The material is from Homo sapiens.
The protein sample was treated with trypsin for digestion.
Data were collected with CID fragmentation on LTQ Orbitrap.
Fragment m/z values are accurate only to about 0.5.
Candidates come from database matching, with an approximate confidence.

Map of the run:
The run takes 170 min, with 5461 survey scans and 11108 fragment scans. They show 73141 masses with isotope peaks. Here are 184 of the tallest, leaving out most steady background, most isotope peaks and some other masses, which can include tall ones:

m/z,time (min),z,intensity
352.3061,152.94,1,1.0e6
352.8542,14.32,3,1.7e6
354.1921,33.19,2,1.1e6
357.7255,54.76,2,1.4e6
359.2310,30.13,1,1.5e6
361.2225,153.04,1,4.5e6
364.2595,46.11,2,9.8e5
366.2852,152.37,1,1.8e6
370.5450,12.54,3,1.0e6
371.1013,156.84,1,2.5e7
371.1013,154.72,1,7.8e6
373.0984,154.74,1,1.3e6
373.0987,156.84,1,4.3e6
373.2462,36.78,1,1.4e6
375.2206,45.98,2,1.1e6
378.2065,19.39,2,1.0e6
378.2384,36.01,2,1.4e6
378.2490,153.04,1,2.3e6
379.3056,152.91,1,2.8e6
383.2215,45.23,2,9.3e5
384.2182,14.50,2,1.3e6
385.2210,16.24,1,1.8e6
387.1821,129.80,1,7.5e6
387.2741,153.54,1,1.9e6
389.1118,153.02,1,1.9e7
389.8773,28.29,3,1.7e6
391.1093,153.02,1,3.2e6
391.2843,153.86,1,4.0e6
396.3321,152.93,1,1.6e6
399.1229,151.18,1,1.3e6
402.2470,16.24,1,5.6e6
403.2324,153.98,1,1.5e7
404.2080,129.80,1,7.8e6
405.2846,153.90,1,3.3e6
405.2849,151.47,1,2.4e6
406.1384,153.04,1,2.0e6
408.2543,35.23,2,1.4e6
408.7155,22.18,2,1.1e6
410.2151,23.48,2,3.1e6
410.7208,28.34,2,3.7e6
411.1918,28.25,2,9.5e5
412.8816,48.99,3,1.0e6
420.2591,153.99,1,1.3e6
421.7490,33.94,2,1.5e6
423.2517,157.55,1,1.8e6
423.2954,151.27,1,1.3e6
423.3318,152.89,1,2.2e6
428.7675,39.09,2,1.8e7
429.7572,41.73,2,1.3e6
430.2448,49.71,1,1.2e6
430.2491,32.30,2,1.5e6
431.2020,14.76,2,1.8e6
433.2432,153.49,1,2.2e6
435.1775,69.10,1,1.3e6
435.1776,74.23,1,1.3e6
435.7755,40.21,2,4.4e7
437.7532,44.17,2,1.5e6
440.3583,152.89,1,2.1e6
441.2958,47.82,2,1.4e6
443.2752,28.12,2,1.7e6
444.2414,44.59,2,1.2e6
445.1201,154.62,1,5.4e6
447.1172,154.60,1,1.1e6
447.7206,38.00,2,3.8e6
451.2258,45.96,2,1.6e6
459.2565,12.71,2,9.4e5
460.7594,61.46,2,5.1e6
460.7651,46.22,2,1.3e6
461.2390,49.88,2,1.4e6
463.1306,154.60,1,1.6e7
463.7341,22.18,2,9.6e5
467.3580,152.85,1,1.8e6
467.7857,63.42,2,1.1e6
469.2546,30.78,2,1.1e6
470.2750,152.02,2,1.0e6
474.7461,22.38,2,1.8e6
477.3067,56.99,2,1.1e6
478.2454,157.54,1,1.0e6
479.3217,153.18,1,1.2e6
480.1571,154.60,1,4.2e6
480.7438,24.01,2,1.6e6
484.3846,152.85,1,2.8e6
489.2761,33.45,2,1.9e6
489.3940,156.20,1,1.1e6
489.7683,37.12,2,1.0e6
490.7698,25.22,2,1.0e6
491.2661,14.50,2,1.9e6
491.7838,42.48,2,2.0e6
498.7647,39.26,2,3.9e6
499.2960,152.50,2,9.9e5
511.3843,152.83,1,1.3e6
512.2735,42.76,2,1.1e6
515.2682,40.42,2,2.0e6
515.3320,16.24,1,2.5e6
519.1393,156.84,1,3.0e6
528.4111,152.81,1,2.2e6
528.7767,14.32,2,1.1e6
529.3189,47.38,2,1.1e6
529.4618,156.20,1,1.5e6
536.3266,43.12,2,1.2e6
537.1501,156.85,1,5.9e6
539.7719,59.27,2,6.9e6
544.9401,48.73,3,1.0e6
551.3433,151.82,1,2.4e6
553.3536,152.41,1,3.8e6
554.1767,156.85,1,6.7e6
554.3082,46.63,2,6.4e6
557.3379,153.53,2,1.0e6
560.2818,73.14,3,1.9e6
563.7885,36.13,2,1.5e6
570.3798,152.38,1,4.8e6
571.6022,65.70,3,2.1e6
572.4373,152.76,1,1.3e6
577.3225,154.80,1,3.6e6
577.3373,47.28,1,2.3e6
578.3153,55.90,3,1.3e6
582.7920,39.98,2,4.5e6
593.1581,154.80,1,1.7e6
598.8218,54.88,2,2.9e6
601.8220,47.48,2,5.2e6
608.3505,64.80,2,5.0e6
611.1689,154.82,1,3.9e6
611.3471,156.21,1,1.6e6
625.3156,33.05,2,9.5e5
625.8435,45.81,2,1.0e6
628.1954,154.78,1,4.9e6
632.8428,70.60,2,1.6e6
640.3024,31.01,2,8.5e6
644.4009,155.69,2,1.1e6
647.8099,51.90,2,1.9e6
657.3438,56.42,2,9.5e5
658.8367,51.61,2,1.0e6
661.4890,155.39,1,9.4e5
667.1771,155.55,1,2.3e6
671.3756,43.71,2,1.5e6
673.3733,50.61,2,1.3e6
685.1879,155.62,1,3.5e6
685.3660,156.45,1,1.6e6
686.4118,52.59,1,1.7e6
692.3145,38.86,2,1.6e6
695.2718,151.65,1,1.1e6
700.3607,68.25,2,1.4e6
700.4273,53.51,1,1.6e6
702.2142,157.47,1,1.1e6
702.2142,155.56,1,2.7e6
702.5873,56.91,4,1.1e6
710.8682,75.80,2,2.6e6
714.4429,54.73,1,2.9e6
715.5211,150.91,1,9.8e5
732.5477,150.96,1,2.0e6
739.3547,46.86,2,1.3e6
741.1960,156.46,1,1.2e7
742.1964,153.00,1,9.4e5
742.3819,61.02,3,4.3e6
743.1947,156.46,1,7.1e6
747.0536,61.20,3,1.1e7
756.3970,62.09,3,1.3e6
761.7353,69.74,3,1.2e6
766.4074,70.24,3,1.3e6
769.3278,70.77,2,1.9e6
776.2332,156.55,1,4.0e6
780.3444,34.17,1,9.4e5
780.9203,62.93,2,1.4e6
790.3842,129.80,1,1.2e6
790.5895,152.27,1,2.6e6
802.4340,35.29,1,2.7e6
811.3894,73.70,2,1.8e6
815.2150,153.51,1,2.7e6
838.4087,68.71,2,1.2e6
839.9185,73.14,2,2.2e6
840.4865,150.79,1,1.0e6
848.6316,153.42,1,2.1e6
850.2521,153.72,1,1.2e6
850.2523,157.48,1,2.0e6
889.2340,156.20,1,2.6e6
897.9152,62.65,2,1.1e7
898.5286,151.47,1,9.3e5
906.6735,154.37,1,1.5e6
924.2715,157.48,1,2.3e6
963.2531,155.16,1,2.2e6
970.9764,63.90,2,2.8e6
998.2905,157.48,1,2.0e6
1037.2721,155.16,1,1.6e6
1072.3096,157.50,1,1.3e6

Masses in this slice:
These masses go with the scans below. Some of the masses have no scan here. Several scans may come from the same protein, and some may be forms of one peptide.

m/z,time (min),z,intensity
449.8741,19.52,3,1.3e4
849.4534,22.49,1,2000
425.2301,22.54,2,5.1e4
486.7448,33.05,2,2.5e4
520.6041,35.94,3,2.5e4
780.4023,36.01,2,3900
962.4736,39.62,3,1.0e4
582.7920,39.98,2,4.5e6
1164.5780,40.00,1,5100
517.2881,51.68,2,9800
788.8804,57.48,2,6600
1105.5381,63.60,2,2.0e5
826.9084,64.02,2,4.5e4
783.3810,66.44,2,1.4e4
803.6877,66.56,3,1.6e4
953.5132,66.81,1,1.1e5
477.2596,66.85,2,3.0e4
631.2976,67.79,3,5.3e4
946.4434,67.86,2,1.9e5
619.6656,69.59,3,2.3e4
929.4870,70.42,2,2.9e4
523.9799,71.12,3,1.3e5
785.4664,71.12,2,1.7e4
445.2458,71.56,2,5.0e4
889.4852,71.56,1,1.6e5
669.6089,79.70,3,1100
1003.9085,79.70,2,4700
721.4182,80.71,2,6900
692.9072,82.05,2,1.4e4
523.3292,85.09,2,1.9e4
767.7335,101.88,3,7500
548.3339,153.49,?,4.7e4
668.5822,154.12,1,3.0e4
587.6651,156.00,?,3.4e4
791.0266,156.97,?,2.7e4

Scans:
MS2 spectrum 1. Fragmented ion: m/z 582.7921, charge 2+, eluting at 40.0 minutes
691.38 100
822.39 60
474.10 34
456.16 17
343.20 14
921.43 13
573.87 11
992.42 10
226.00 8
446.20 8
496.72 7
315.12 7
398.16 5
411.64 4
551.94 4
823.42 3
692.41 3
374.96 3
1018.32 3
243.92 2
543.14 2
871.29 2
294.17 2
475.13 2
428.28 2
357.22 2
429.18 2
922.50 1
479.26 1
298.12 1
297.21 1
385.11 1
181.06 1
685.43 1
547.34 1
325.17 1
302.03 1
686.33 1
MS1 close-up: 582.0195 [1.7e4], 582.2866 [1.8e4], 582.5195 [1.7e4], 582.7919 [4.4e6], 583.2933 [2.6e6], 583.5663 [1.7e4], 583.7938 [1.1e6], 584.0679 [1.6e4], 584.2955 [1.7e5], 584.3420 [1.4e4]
Match: ATAVMPDGQFK, probability 99%
Source protein: Peroxiredoxin-1 (PRDX1, Q06830)
Marked peaks:
294.17: y2
479.26: y4
691.38: y6
822.39: y7
411.64: y7(2+)
921.43: y8
992.42: y9
496.72: y9(2+)
243.92: b3
343.20: b4
474.10: b5
1018.32: b10
226.00: b3-18
456.16: b5-18
315.12: a4
446.20: a5
543.14: a6
573.87: precursor-18(2+)
475.13: b5+i
692.41: y6+i
823.42: y7+i
922.50: y8+i

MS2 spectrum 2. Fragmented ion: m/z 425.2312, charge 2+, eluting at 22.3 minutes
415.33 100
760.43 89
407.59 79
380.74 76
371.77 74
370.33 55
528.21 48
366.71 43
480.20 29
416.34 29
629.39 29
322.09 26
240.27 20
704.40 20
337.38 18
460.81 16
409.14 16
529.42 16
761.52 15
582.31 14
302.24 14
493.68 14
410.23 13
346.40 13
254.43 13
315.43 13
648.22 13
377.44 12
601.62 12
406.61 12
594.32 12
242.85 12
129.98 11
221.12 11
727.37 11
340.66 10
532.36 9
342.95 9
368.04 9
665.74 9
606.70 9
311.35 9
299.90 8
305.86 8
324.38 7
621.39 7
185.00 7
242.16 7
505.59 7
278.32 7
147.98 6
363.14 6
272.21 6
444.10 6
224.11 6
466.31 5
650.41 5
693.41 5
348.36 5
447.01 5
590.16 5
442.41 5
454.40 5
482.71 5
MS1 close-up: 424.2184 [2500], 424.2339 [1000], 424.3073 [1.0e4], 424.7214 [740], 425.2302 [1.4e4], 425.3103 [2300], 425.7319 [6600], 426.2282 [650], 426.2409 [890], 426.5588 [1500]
Match: KIQASTMA, probability 99%
Source protein: Transgelin-2 (TAGLN2, P37802)
Marked peaks:
221.12: y2
322.09: y3
409.14: y4
480.20: y5
242.16: b2
370.33: b3
528.21: b5
629.39: b6
760.43: b7
380.74: b7(2+)
590.16: y6-18
224.11: b2-18
761.52: b7+i

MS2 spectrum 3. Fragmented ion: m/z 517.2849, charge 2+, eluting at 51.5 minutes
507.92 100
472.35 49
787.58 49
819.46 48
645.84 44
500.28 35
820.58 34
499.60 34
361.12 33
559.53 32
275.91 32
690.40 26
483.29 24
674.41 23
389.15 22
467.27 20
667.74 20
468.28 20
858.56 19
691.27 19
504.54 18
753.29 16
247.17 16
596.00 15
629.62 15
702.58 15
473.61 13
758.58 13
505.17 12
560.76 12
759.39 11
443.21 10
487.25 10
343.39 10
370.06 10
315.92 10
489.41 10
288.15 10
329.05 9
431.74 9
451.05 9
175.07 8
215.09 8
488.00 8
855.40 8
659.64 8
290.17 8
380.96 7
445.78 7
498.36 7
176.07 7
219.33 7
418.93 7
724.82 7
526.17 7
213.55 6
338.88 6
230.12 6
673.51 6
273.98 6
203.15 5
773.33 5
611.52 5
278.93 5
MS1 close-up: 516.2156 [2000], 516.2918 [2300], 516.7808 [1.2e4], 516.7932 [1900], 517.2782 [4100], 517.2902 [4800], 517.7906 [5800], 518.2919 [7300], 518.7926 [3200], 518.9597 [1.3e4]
Match: VNEMSAILR with an M+1 precursor, probability 90%
Source protein: BLOC-1-related complex subunit 5 (BORCS5, Q969J3)
Marked peaks:
175.07: y1
288.15: y2
472.35: y4
559.53: y5
690.40: y6
819.46: y7
467.27: y8(2+)
858.56: b8
507.92: precursor-18(2+)

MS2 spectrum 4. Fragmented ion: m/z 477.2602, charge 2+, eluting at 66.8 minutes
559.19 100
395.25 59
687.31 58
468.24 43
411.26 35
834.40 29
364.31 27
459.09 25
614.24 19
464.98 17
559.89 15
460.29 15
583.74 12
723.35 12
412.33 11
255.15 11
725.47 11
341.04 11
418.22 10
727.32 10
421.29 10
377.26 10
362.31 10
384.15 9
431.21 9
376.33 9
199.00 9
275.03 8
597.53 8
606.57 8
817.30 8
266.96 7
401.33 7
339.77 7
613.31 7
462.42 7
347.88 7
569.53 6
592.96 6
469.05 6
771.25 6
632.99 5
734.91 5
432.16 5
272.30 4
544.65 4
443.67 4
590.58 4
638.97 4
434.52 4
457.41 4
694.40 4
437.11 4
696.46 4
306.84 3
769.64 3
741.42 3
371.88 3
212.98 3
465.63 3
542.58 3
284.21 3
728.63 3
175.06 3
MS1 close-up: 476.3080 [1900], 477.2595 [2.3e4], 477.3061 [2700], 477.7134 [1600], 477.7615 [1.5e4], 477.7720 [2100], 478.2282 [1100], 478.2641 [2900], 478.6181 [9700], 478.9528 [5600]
Match: LVQAFQFT, probability 99%
Source protein: Peroxiredoxin-1 (PRDX1, Q06830)
Marked peaks:
266.96: y2
395.25: y3
613.31: y5
741.42: y6
212.98: b2
341.04: b3
559.19: b5
687.31: b6
834.40: b7
723.35: y6-18
817.30: b7-17
468.24: precursor-18(2+)

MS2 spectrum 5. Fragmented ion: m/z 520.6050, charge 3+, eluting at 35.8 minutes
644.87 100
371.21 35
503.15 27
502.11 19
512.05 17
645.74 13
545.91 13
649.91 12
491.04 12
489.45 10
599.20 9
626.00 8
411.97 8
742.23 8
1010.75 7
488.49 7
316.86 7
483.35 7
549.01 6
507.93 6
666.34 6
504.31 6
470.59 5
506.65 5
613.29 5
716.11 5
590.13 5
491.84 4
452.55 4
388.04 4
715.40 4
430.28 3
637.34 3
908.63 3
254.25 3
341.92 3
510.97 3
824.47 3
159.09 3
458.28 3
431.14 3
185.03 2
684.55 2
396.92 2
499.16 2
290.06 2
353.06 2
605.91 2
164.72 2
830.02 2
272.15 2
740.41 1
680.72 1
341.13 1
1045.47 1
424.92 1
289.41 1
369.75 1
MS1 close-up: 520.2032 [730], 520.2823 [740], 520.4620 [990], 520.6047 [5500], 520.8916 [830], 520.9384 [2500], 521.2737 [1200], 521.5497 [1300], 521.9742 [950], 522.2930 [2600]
Match: AAC[+71.0371]LQSPALGLTTWG, probability 90%
Source protein: Isoform 2 of Solute carrier family 35 member F2 (SLC35F2, Q8IXU6-2)
Marked peaks:
316.86: b3
644.87: b6
742.23: b7
371.21: b7(2+)
599.20: b12(2+)
649.91: b13(2+)
411.97: b4-18
645.74: b6+i

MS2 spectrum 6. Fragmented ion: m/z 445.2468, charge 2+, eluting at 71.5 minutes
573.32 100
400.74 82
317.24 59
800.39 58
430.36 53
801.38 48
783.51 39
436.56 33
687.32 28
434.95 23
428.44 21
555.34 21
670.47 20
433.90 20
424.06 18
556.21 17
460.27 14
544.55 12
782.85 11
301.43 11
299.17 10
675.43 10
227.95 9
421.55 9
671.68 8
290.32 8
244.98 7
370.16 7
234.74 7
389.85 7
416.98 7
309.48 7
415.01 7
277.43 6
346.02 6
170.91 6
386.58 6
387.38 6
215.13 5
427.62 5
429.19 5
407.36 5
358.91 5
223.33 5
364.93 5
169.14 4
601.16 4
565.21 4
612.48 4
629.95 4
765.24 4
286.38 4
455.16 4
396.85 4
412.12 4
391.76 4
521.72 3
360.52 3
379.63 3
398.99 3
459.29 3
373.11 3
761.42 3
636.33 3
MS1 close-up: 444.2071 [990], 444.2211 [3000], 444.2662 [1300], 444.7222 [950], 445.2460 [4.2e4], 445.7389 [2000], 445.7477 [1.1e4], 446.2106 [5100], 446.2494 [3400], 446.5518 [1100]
Match: TLMNLGGLA, probability 99%
Source protein: Transgelin-2 (TAGLN2, P37802)
Marked peaks:
317.24: y4
430.36: y5
544.55: y6
675.43: y7
215.13: b2
460.27: b4
573.32: b5
687.32: b7
800.39: b8
299.17: y4-18
555.34: b5-18
436.56: precursor-18(2+)

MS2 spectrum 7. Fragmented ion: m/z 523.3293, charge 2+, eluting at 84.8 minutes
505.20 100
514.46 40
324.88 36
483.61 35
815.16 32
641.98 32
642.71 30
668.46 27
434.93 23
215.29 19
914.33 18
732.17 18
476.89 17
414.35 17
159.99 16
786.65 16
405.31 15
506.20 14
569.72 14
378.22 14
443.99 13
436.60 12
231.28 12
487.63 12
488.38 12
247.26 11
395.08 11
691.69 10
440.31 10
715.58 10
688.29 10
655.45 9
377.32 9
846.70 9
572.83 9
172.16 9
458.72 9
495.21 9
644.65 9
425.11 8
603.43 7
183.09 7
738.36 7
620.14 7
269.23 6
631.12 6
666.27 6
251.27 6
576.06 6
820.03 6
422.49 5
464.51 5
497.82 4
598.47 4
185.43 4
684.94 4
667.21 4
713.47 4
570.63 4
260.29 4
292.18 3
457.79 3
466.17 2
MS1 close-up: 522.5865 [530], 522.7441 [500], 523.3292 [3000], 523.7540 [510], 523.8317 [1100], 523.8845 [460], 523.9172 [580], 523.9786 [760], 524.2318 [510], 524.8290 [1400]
Match: MKPLVVFVL, probability 98%
Source protein: UMP-CMP kinase (CMPK1, P30085)
Marked peaks:
231.28: y2
378.22: y3
786.65: y7
260.29: b2
668.46: b6
514.46: precursor-18(2+)

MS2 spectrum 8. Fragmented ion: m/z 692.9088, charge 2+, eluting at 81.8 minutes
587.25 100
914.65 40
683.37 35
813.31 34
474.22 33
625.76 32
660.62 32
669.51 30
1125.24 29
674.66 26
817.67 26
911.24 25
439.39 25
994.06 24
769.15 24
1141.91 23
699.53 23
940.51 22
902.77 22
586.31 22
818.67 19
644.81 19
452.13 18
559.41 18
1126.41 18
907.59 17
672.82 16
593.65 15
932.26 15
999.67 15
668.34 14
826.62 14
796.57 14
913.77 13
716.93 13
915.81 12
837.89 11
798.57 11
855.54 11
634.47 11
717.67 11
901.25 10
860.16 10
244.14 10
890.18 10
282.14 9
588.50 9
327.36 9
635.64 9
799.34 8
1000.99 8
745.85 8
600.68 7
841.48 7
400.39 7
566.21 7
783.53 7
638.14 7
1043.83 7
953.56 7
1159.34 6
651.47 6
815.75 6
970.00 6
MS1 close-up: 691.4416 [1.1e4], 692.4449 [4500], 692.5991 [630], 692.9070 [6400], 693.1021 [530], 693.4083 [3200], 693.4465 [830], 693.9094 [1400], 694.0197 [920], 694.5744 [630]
Match: MKPLVVFVLGGPGA, probability 65% or other, probability 35%
Source protein: UMP-CMP kinase (CMPK1, P30085), if the peptide is right
Marked peaks:
244.14: y3
717.67: y8
668.34: b6
815.75: b7
914.65: b8
1141.91: b11
651.47: b6-17
798.57: b7-17 or y9-18
915.81: b8+i

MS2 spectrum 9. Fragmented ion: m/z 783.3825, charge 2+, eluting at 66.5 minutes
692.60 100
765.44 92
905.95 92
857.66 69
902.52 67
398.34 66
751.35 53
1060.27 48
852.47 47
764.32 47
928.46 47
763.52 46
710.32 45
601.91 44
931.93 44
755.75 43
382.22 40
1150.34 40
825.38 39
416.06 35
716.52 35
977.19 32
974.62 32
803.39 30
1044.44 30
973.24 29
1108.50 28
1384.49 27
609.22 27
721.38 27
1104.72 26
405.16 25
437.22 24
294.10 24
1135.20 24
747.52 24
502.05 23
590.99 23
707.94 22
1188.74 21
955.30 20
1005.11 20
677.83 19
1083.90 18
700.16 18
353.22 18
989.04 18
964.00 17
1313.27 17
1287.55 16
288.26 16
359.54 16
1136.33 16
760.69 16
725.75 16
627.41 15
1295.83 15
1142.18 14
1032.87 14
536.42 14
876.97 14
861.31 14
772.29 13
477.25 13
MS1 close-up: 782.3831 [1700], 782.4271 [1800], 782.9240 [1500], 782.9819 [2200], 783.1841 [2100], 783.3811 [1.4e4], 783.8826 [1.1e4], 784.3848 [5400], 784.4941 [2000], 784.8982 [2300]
Match: ISGATFSVGSGSVYAY, probability 75% or other, probability 25%
Source protein: Proteasome subunit beta type-5 (PSMB5, P28074), if the peptide is right
Marked peaks:
416.06: y3
803.39: y8
902.52: y9
763.52: b8
1150.34: b13
1384.49: b15

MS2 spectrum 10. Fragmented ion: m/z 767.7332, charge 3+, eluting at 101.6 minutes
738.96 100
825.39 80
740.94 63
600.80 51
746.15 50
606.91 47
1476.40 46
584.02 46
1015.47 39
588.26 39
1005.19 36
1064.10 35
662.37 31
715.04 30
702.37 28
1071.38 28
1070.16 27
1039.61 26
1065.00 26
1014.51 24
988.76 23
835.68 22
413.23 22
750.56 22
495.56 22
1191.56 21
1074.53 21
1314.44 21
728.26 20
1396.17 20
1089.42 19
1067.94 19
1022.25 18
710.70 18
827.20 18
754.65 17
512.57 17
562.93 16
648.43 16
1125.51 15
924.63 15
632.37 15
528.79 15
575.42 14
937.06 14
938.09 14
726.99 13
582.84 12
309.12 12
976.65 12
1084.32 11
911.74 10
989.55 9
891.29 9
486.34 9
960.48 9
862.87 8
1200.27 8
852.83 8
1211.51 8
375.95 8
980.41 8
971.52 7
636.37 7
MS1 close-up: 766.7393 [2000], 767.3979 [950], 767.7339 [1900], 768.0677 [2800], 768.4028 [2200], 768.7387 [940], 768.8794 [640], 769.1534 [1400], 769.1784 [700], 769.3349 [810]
Match: DGTVLC[+71.0371]ELINALYPEGQAPVK, probability 90%
Source protein: Transgelin-2 (TAGLN2, P37802)
Marked peaks:
728.26: y7
825.39: y8
413.23: y8(2+)
1014.51: y18(2+)
486.34: b5
1015.47: b9
600.80: b11(2+)
738.96: b13(2+)
980.41: b18(2+)
648.43: b12-18(2+)

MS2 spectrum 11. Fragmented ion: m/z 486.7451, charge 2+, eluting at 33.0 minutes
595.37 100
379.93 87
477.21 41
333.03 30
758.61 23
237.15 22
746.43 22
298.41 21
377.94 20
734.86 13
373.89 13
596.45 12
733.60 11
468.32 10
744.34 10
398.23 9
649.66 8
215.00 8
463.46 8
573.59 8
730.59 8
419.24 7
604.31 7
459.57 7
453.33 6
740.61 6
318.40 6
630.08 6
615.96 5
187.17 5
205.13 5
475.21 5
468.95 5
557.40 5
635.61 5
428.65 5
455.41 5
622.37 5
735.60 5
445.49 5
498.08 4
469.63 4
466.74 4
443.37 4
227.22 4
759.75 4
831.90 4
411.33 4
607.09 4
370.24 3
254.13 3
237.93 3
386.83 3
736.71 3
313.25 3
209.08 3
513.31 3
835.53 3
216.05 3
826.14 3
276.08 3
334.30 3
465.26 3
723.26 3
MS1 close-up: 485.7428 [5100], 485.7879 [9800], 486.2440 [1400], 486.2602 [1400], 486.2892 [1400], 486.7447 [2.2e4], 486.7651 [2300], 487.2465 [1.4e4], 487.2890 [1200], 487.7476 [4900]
Match: DVYPEPPR, probability 85% or other, probability 15%
Source protein: NADH dehydrogenase [ubiquinone] 1 beta subcomplex subunit 10 (NDUFB10, O96000)
Marked peaks:
595.37: y5
298.41: y5(2+)
758.61: y6
379.93: y6(2+)
215.00: b2
377.94: b3
475.21: b4
604.31: b5
187.17: a2
596.45: y5+i
759.75: y6+i

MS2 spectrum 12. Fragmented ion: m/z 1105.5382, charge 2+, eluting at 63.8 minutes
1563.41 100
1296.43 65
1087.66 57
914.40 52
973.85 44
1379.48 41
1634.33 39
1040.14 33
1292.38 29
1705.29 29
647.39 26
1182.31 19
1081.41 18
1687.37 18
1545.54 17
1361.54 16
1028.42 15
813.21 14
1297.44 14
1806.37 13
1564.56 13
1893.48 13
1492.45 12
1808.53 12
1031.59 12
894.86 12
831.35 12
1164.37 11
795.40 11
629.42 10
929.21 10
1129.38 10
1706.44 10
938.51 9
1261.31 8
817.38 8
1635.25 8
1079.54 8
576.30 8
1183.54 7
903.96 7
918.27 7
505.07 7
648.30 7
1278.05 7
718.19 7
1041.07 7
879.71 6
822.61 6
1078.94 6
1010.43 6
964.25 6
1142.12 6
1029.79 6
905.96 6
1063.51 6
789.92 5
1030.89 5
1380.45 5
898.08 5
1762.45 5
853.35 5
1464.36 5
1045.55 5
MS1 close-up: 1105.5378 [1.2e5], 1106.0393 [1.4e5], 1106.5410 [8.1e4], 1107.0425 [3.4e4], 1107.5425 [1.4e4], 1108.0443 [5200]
Match: VSAGNGGSSLSYTNPAVAATSANL with an M+1 precursor, probability 90%
Source protein: Mucin-1 (MUC1, P15941)
Marked peaks:
505.07: y5
576.30: y6
647.39: y7
817.38: y9
914.40: y10
1028.42: y11
1129.38: y12
1292.38: y13
1379.48: y14
1492.45: y15
1010.43: y11-18
1361.54: y14-18
813.21: b10-17
1063.51: b12-17
1164.37: b13-17
1545.54: b17-17
648.30: y7+i
1380.45: y14+i

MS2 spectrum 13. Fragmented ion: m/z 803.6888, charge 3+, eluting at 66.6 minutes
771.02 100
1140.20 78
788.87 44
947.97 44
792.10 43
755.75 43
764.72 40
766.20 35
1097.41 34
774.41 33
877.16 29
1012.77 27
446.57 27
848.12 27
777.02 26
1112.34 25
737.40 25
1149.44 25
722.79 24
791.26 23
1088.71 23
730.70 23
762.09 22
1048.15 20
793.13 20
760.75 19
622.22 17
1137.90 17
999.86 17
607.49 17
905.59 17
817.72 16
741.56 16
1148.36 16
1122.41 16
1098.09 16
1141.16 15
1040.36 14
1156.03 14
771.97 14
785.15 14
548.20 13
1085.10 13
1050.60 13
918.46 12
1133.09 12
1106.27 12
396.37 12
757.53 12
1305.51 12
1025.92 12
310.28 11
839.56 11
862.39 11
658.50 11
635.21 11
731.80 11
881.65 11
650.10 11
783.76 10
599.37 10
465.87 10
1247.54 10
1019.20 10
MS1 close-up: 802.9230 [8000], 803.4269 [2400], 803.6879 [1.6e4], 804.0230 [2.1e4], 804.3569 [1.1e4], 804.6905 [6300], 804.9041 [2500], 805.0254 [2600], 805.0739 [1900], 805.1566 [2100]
Match: not identified

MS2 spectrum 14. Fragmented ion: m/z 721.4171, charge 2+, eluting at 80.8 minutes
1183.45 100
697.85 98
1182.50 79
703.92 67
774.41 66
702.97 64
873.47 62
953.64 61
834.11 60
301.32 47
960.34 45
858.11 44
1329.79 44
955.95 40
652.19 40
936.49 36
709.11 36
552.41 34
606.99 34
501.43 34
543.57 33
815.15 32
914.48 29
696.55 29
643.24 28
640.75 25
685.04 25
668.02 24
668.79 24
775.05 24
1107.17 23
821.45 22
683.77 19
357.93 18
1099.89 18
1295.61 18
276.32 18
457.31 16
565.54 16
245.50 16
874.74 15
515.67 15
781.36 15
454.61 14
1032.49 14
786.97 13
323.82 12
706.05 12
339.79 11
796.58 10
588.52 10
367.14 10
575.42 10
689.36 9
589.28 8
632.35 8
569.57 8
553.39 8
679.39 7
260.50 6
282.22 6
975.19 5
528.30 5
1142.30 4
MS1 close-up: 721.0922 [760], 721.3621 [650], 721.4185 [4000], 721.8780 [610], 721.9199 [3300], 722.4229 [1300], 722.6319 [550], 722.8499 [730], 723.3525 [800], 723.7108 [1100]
Match: MKPLVVFVLGGPGAG, probability 99%
Source protein: UMP-CMP kinase (CMPK1, P30085)
Marked peaks:
301.32: y4
357.93: y5
528.30: y7
774.41: y9
873.47: y10
1182.50: y13
569.57: b5
914.48: b8
1295.61: b13
552.41: b5-17
553.39: b5-17+i

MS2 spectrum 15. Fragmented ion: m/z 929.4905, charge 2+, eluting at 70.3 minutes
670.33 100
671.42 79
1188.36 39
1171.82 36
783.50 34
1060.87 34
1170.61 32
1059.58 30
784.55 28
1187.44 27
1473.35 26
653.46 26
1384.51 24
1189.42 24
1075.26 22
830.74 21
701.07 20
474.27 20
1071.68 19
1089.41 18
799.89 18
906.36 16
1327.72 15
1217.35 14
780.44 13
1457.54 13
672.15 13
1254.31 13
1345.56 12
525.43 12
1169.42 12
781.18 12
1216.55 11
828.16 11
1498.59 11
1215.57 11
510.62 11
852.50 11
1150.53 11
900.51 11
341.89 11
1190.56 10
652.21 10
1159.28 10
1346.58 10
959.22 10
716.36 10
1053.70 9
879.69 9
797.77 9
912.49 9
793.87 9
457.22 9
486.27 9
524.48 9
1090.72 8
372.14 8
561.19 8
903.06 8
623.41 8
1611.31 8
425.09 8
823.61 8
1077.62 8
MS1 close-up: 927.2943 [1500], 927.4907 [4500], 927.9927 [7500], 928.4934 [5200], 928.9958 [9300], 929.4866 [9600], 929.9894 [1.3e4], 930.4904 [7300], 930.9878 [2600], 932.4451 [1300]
Match: VN[+0.9840]GLEEGVEFLPVNNVK, probability 70% or other, probability 30%
Source protein: Suppressor of tumorigenicity 14 protein (ST14, Q9Y5Y6), if the peptide is right
Marked peaks:
474.27: y4
670.33: y6
783.50: y7
1059.58: y9
1215.57: y11
793.87: y14(2+)
1075.26: b10
1188.36: b11
1384.51: b13
1498.59: b14
652.21: y6-18
781.18: b8-18
1170.61: b11-18
486.27: a5
672.15: a7
1189.42: b11+i

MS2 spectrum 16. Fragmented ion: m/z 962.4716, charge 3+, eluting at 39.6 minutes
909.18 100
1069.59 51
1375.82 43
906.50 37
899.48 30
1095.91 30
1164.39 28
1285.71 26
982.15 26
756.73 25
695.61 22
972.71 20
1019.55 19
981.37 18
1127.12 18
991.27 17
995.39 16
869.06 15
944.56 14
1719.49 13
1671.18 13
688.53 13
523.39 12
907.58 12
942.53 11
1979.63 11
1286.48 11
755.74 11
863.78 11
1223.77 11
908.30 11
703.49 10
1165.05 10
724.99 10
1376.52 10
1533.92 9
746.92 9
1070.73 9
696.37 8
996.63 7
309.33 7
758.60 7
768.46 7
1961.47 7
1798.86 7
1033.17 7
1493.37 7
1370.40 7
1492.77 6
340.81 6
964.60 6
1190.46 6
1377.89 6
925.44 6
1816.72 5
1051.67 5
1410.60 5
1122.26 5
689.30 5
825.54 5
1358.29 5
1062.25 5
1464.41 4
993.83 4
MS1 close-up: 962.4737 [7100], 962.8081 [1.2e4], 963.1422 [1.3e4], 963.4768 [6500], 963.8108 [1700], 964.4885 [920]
Match: RAPVQDTEATPGEGTPDGSLPNPGPEPAK, probability 90%
Source protein: Class A basic helix-loop-helix protein 15 (BHLHA15, Q7RTS1)
Marked peaks:
695.61: y7
906.50: y9
1019.55: y10
1375.82: y14
688.53: y14(2+)
1533.92: y16
1816.72: y19
909.18: y19(2+)
995.39: y21(2+)
768.46: b7
1069.59: b10
1223.77: b12
755.74: b15(2+)
1095.91: b22(2+)
1370.40: b28(2+)
523.39: y5-18
758.60: y16-18(2+)
1798.86: y19-18
1051.67: b10-18
1492.77: b15-18
746.92: b15-18(2+)
907.58: y9+i
1070.73: b10+i

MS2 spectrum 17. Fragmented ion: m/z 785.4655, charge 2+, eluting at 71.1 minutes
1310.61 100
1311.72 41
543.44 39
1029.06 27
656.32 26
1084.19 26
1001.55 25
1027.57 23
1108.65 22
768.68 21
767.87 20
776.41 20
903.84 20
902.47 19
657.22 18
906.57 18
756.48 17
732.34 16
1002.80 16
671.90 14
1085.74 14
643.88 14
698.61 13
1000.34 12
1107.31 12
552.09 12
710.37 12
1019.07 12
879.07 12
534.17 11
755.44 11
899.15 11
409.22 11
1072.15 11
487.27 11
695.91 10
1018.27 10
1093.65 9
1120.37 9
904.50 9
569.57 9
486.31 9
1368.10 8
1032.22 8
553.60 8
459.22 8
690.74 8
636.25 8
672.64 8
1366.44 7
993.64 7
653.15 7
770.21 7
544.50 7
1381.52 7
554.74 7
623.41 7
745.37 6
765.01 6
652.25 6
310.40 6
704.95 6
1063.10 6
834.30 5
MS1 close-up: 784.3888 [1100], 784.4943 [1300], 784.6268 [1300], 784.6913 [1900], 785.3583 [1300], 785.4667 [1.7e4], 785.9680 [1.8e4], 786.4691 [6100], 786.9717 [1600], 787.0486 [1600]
Against scan 14, this peptide measures about 128.10 Da heavier. Shifted by that mass: that scan's y5 to 486.31 (y6 here), y7 to 656.32 (y8 here), y9 to 902.47 (y10 here), y10 to 1001.55 (y11 here), y13 to 1310.61 (y14 here).
Match: MKPLVVFVLGGPGAGK, probability 99%
Source protein: UMP-CMP kinase (CMPK1, P30085)
Marked peaks:
486.31: y6
656.32: y8
755.44: y9
902.47: y10
1001.55: y11
1310.61: y14
1027.57: b9
776.41: precursor-18(2+)
1311.72: y14+i

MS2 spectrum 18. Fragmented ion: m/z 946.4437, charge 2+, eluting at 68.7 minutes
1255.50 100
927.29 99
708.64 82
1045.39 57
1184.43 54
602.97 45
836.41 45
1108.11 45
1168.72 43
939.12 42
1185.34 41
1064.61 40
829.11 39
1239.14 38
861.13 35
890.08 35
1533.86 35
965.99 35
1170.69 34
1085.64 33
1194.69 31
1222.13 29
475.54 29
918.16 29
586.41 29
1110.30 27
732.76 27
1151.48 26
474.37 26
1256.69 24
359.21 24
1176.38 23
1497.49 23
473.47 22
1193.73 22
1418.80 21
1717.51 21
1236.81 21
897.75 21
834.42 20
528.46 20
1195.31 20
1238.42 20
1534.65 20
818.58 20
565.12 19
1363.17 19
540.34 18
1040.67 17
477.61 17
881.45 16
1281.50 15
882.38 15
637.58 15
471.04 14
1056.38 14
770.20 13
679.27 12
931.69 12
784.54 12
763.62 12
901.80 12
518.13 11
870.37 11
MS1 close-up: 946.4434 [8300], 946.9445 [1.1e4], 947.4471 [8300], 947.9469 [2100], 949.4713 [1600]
Match: GYSYDLEVEQAYDLAR, probability 99%
Source protein: Proteasome subunit beta type-5 (PSMB5, P28074)
Marked peaks:
359.21: y3
474.37: y4
637.58: y5
708.64: y6
836.41: y7
1064.61: y9
1193.73: y10
918.16: y15(2+)
471.04: b4
586.41: b5
927.29: b8
1056.38: b9
1184.43: b10
1255.50: b11
1418.80: b12
1533.86: b13
1238.42: b11-17
1185.34: b10+i
1256.69: b11+i

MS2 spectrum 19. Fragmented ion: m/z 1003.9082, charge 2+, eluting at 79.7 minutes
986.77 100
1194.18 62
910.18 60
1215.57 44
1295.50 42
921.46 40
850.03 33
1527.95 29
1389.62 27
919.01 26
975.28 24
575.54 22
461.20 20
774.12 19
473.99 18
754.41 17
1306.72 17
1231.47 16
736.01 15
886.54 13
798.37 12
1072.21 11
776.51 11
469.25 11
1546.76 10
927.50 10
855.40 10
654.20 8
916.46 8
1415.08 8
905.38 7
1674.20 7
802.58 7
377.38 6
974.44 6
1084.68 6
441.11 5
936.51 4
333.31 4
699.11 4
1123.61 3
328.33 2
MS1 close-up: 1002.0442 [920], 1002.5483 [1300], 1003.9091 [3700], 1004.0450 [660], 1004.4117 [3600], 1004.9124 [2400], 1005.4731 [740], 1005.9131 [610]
Match: EEDIMC[+71.0371]MYEAEMQWK, probability 90%
Source protein: NADH dehydrogenase [ubiquinone] 1 beta subcomplex subunit 10 (NDUFB10, O96000)
Marked peaks:
333.31: y2
461.20: y3
921.46: y7
1084.68: y8
1215.57: y9
1389.62: y10
1546.76: b12
469.25: b4-18
905.38: b7-18

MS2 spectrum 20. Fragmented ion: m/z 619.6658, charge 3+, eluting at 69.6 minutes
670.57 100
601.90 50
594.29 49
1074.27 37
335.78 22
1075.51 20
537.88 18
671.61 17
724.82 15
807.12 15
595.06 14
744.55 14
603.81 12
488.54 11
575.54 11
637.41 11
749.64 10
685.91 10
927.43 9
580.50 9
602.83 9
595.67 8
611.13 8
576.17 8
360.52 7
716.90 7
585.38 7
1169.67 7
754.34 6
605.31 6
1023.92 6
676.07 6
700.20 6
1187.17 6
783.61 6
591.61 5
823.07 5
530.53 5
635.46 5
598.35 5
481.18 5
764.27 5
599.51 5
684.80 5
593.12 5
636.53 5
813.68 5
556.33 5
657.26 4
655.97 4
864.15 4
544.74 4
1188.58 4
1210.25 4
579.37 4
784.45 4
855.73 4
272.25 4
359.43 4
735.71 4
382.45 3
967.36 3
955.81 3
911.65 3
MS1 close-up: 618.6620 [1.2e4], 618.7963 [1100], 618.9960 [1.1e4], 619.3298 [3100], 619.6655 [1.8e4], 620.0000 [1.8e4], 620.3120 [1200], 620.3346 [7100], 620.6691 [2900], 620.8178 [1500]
Match: VNGLEEGVEFLPVNNVK, probability 90%
Source protein: Suppressor of tumorigenicity 14 protein (ST14, Q9Y5Y6)
Marked peaks:
670.57: y6
335.78: y6(2+)
783.61: y7
530.53: y9(2+)
927.43: b9
537.88: b10(2+)
594.29: b11(2+)
749.64: b14(2+)
556.33: y5-17
1169.67: b11-18
671.61: y6+i

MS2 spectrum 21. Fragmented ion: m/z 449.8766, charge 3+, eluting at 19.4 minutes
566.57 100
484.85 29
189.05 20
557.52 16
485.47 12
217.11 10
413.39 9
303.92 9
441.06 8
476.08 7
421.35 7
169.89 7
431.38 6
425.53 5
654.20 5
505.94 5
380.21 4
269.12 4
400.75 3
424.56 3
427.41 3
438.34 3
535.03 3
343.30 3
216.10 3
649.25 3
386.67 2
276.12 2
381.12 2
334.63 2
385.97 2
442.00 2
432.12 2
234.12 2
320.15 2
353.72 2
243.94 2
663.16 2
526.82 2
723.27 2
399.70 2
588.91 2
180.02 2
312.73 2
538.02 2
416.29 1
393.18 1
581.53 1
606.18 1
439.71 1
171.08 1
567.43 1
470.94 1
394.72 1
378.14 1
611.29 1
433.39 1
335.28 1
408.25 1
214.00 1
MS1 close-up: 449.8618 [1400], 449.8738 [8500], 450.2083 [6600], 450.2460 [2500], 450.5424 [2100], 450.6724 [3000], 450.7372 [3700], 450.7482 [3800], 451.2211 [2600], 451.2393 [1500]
Match: ESYDAPPTPSGAR, probability 40% or other, probability 60%
Source protein: ATPase WRNIP1 (WRNIP1, Q96S55), if the peptide is right
Marked peaks:
343.30: y7(2+)
427.41: y9(2+)
484.85: y10(2+)
566.57: y11(2+)
217.11: b2
380.21: b3
431.38: b8(2+)
557.52: y11-18(2+)
189.05: a2

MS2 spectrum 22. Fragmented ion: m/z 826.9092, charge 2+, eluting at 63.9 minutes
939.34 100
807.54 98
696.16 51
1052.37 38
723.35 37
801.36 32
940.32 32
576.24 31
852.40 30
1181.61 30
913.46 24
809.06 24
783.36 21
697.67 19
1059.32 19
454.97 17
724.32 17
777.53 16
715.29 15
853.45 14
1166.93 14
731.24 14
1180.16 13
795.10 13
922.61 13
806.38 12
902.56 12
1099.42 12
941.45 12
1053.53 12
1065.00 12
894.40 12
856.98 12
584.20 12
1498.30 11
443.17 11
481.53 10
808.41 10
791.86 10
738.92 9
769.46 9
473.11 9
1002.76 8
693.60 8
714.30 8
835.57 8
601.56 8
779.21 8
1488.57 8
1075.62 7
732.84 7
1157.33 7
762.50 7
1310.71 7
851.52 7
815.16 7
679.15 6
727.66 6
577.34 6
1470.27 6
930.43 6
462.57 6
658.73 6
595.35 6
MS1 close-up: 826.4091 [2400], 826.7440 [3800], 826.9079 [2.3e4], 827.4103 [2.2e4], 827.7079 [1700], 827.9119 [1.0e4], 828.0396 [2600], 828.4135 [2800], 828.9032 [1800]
Match: ETLEQLSEFNDSLK, probability 99%
Source protein: Protein LZIC (LZIC, Q8WZA0)
Marked peaks:
576.24: y5
723.35: y6
852.40: y7
939.34: y8
1052.37: y9
762.50: y13(2+)
473.11: b4
714.30: b6
801.36: b7
930.43: b8
584.20: b5-17
696.16: b6-18
783.36: b7-18
1488.57: b13-18
577.34: y5+i
724.32: y6+i
853.45: y7+i
940.32: y8+i
1053.53: y9+i

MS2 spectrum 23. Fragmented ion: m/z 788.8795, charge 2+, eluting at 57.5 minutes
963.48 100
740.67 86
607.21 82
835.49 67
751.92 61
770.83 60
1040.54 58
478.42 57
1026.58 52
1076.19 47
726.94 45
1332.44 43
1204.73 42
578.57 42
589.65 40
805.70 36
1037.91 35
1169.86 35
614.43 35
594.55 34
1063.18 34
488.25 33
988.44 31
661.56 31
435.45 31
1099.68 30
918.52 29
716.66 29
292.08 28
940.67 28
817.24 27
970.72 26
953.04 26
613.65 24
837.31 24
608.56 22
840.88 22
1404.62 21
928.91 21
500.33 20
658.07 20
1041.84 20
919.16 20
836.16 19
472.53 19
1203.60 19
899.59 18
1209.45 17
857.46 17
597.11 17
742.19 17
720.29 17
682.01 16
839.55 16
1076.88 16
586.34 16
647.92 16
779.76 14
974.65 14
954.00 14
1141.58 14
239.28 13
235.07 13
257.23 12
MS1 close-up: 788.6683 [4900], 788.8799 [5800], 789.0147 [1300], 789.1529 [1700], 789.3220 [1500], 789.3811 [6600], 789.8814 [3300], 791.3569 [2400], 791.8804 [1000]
Match: LMQQLQDLEEC[+71.0371]R, probability 90%
Source protein: Protein LZIC (LZIC, Q8WZA0)
Marked peaks:
478.42: y3
607.21: y4
720.29: y5
835.49: y6
963.48: y7
1204.73: y9
1332.44: y10
614.43: b5
857.46: b7
970.72: b8
1099.68: b9
658.07: y10-18(2+)
839.55: b7-18
586.34: a5
779.76: precursor-18(2+)

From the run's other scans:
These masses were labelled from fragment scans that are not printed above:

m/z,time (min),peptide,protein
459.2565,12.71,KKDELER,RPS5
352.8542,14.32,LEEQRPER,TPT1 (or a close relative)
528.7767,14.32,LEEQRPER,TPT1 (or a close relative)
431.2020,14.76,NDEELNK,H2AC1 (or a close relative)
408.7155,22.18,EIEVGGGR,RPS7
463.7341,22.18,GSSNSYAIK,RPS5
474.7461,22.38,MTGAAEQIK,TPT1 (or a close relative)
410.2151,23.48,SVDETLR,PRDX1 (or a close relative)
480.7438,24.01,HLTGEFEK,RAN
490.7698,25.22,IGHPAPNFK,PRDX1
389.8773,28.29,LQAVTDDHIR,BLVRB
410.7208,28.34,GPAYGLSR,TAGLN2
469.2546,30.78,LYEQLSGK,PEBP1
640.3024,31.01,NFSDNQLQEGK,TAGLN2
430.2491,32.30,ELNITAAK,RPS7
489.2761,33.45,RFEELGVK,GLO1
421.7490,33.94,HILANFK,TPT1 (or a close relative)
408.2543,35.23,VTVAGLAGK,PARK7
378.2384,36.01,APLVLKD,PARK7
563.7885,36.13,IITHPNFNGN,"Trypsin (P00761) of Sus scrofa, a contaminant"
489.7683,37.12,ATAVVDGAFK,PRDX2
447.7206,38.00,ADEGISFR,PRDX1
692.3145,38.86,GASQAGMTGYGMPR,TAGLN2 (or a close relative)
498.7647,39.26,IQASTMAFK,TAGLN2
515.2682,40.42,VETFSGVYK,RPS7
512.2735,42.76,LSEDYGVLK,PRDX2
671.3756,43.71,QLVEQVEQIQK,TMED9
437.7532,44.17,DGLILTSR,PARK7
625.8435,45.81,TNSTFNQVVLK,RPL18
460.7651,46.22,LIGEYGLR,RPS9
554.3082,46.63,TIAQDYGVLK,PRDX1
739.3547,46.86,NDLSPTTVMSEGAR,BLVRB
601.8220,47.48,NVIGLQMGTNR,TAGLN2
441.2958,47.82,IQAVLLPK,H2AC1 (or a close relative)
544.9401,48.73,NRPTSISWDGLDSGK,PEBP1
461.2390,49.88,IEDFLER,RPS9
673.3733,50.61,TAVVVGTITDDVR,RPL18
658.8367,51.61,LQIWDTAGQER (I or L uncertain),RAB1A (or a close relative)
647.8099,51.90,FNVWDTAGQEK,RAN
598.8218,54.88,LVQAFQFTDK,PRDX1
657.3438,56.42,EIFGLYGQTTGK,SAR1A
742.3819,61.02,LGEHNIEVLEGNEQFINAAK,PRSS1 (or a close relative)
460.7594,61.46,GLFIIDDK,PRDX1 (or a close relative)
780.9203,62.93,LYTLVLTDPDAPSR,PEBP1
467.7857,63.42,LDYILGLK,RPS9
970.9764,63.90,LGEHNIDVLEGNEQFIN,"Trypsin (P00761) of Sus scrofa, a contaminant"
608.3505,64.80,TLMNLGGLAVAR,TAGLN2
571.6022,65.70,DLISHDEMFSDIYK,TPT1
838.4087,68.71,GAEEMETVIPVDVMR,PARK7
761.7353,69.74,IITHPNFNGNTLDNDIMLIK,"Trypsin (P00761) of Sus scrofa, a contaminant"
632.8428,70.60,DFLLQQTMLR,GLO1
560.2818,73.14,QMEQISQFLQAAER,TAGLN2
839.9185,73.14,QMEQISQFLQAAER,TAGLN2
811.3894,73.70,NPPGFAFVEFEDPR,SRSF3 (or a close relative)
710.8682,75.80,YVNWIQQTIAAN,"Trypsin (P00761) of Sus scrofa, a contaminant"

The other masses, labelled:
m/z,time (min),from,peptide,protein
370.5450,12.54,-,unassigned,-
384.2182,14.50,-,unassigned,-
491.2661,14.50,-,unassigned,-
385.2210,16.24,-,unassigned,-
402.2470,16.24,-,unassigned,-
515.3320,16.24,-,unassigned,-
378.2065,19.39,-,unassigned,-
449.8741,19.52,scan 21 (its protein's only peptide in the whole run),ESYDAPPTPSGAR (only a guess),"WRNIP1, if the peptide is right (rests on one peptide)"
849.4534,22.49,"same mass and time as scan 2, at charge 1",KIQASTMA,TAGLN2
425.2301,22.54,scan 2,KIQASTMA,TAGLN2
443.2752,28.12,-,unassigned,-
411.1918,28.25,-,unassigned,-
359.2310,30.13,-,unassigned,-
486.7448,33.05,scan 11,DVYPEPPR,NDUFB10
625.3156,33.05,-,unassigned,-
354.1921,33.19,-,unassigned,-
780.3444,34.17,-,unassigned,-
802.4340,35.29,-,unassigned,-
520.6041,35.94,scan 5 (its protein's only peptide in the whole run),AAC[+71.0371]LQSPALGLTTWG,SLC35F2 (rests on one peptide)
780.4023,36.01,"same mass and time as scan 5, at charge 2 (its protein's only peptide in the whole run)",AAC[+71.0371]LQSPALGLTTWG,SLC35F2 (rests on one peptide)
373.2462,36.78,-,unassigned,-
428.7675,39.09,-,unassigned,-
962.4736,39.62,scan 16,RAPVQDTEATPGEGTPDGSLPNPGPEPAK,BHLHA15
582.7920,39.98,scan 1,ATAVMPDGQFK,PRDX1
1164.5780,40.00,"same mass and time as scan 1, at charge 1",ATAVMPDGQFK,PRDX1
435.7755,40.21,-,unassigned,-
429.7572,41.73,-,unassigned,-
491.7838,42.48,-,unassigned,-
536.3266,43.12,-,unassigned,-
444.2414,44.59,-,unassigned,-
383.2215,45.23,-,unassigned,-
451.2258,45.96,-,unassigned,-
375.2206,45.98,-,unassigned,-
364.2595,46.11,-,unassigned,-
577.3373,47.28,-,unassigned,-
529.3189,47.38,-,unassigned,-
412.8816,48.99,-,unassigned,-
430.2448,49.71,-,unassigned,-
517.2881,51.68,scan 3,VNEMSAILR with an M+1 precursor,BORCS5
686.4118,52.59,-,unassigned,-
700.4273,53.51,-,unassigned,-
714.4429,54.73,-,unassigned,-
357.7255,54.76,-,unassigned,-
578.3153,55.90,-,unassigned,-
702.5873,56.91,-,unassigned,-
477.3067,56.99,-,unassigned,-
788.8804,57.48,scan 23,LMQQLQDLEEC[+71.0371]R,LZIC
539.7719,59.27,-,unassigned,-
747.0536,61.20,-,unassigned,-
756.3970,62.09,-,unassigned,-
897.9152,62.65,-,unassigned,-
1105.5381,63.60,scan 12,VSAGNGGSSLSYTNPAVAATSANL with an M+1 precursor,MUC1
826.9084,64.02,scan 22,ETLEQLSEFNDSLK,LZIC
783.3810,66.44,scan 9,ISGATFSVGSGSVYAY (uncertain),"PSMB5, if the peptide is right"
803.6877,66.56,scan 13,unassigned,-
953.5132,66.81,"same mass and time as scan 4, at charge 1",LVQAFQFT,PRDX1
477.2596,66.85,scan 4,LVQAFQFT,PRDX1
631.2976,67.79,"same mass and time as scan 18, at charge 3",GYSYDLEVEQAYDLAR,PSMB5
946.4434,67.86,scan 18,GYSYDLEVEQAYDLAR,PSMB5
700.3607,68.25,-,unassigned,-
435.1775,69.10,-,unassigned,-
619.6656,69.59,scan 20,VNGLEEGVEFLPVNNVK,ST14
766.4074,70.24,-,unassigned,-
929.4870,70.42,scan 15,VN[+0.9840]GLEEGVEFLPVNNVK (uncertain),"ST14, if the peptide is right"
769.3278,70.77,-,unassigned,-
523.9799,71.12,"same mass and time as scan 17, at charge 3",MKPLVVFVLGGPGAGK,CMPK1
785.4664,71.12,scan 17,MKPLVVFVLGGPGAGK,CMPK1
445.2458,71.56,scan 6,TLMNLGGLA,TAGLN2
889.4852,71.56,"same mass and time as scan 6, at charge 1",TLMNLGGLA,TAGLN2
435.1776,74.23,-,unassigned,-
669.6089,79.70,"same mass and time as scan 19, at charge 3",EEDIMC[+71.0371]MYEAEMQWK,NDUFB10
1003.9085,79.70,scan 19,EEDIMC[+71.0371]MYEAEMQWK,NDUFB10
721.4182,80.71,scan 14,MKPLVVFVLGGPGAG,CMPK1
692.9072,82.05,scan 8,MKPLVVFVLGGPGA (uncertain),"CMPK1, if the peptide is right"
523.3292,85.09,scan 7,MKPLVVFVL,CMPK1
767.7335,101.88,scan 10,DGTVLC[+71.0371]ELINALYPEGQAPVK,TAGLN2
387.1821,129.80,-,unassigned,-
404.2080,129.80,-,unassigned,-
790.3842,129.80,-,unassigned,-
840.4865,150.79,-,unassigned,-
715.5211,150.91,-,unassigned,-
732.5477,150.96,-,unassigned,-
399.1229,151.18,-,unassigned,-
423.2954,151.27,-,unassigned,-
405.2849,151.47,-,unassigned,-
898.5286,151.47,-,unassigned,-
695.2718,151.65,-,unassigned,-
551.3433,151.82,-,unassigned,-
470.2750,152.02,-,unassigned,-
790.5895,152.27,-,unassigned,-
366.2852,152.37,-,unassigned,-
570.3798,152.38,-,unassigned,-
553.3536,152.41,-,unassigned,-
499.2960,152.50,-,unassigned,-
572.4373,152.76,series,"probably a PEG-type polymer or detergent, in a series 44.026 Da apart in neutral mass",-
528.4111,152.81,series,"probably a PEG-type polymer or detergent, in a series 44.026 Da apart in neutral mass",-
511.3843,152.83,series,"probably a PEG-type polymer or detergent, in a series 44.026 Da apart in neutral mass",-
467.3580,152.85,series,"probably a PEG-type polymer or detergent, in a series 44.026 Da apart in neutral mass",-
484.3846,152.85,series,"probably a PEG-type polymer or detergent, in a series 44.026 Da apart in neutral mass",-
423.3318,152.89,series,"probably a PEG-type polymer or detergent, in a series 44.026 Da apart in neutral mass",-
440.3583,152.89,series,"probably a PEG-type polymer or detergent, in a series 44.026 Da apart in neutral mass",-
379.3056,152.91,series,"probably a PEG-type polymer or detergent, in a series 44.026 Da apart in neutral mass",-
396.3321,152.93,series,"probably a PEG-type polymer or detergent, in a series 44.026 Da apart in neutral mass",-
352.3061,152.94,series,"probably a PEG-type polymer or detergent, in a series 44.026 Da apart in neutral mass",-
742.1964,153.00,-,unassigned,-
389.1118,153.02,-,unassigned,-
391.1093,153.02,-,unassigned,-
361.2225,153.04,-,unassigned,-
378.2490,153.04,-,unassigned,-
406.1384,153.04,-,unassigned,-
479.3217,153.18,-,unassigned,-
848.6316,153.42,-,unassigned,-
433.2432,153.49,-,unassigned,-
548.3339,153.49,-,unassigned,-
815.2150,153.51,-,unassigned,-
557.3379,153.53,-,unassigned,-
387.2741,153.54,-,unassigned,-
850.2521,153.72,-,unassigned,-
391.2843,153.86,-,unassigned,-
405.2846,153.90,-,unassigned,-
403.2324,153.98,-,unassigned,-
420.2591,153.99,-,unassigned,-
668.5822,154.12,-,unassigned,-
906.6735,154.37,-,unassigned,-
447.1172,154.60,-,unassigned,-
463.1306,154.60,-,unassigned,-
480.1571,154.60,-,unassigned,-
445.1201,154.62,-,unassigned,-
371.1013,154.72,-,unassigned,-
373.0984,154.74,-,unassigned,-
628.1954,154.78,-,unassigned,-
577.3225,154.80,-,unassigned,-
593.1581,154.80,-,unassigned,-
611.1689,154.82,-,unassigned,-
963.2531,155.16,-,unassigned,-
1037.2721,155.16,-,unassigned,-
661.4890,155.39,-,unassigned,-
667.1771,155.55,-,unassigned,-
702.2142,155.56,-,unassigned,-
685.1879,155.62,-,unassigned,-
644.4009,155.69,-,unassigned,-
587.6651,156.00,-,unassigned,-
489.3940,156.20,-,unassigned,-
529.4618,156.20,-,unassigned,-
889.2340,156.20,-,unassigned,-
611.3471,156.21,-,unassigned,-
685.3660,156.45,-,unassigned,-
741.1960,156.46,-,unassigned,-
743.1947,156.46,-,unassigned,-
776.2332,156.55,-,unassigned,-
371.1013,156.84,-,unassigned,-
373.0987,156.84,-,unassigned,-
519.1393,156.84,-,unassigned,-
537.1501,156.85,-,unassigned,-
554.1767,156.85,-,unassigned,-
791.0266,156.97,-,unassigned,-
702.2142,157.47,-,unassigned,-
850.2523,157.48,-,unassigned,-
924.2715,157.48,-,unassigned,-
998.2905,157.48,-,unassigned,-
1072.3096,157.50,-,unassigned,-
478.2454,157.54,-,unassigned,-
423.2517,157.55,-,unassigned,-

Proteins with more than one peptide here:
- Scans 1 and 4: 2 peptides of Peroxiredoxin-1 (PRDX1, Q06830). These scans cover residues 17-27 and 159-166 of its 199 residues.
- Scans 2, 6 and 10: 3 peptides of Transgelin-2 (TAGLN2, P37802). These scans cover residues 58-86 and 128-136 of its 199 residues.
- Scans 7, 14 and 17: 3 peptides of UMP-CMP kinase (CMPK1, P30085). These scans cover residues 1-16 of its 196 residues. Scan 8 may belong here too.
- Scans 11 and 19: 2 peptides of NADH dehydrogenase [ubiquinone] 1 beta subcomplex subunit 10 (NDUFB10, O96000). These scans cover residues 8-15 and 73-87 of its 172 residues.
- Scans 22 and 23: 2 peptides of Protein LZIC (LZIC, Q8WZA0). These scans cover residues 23-34 and 48-61 of its 190 residues.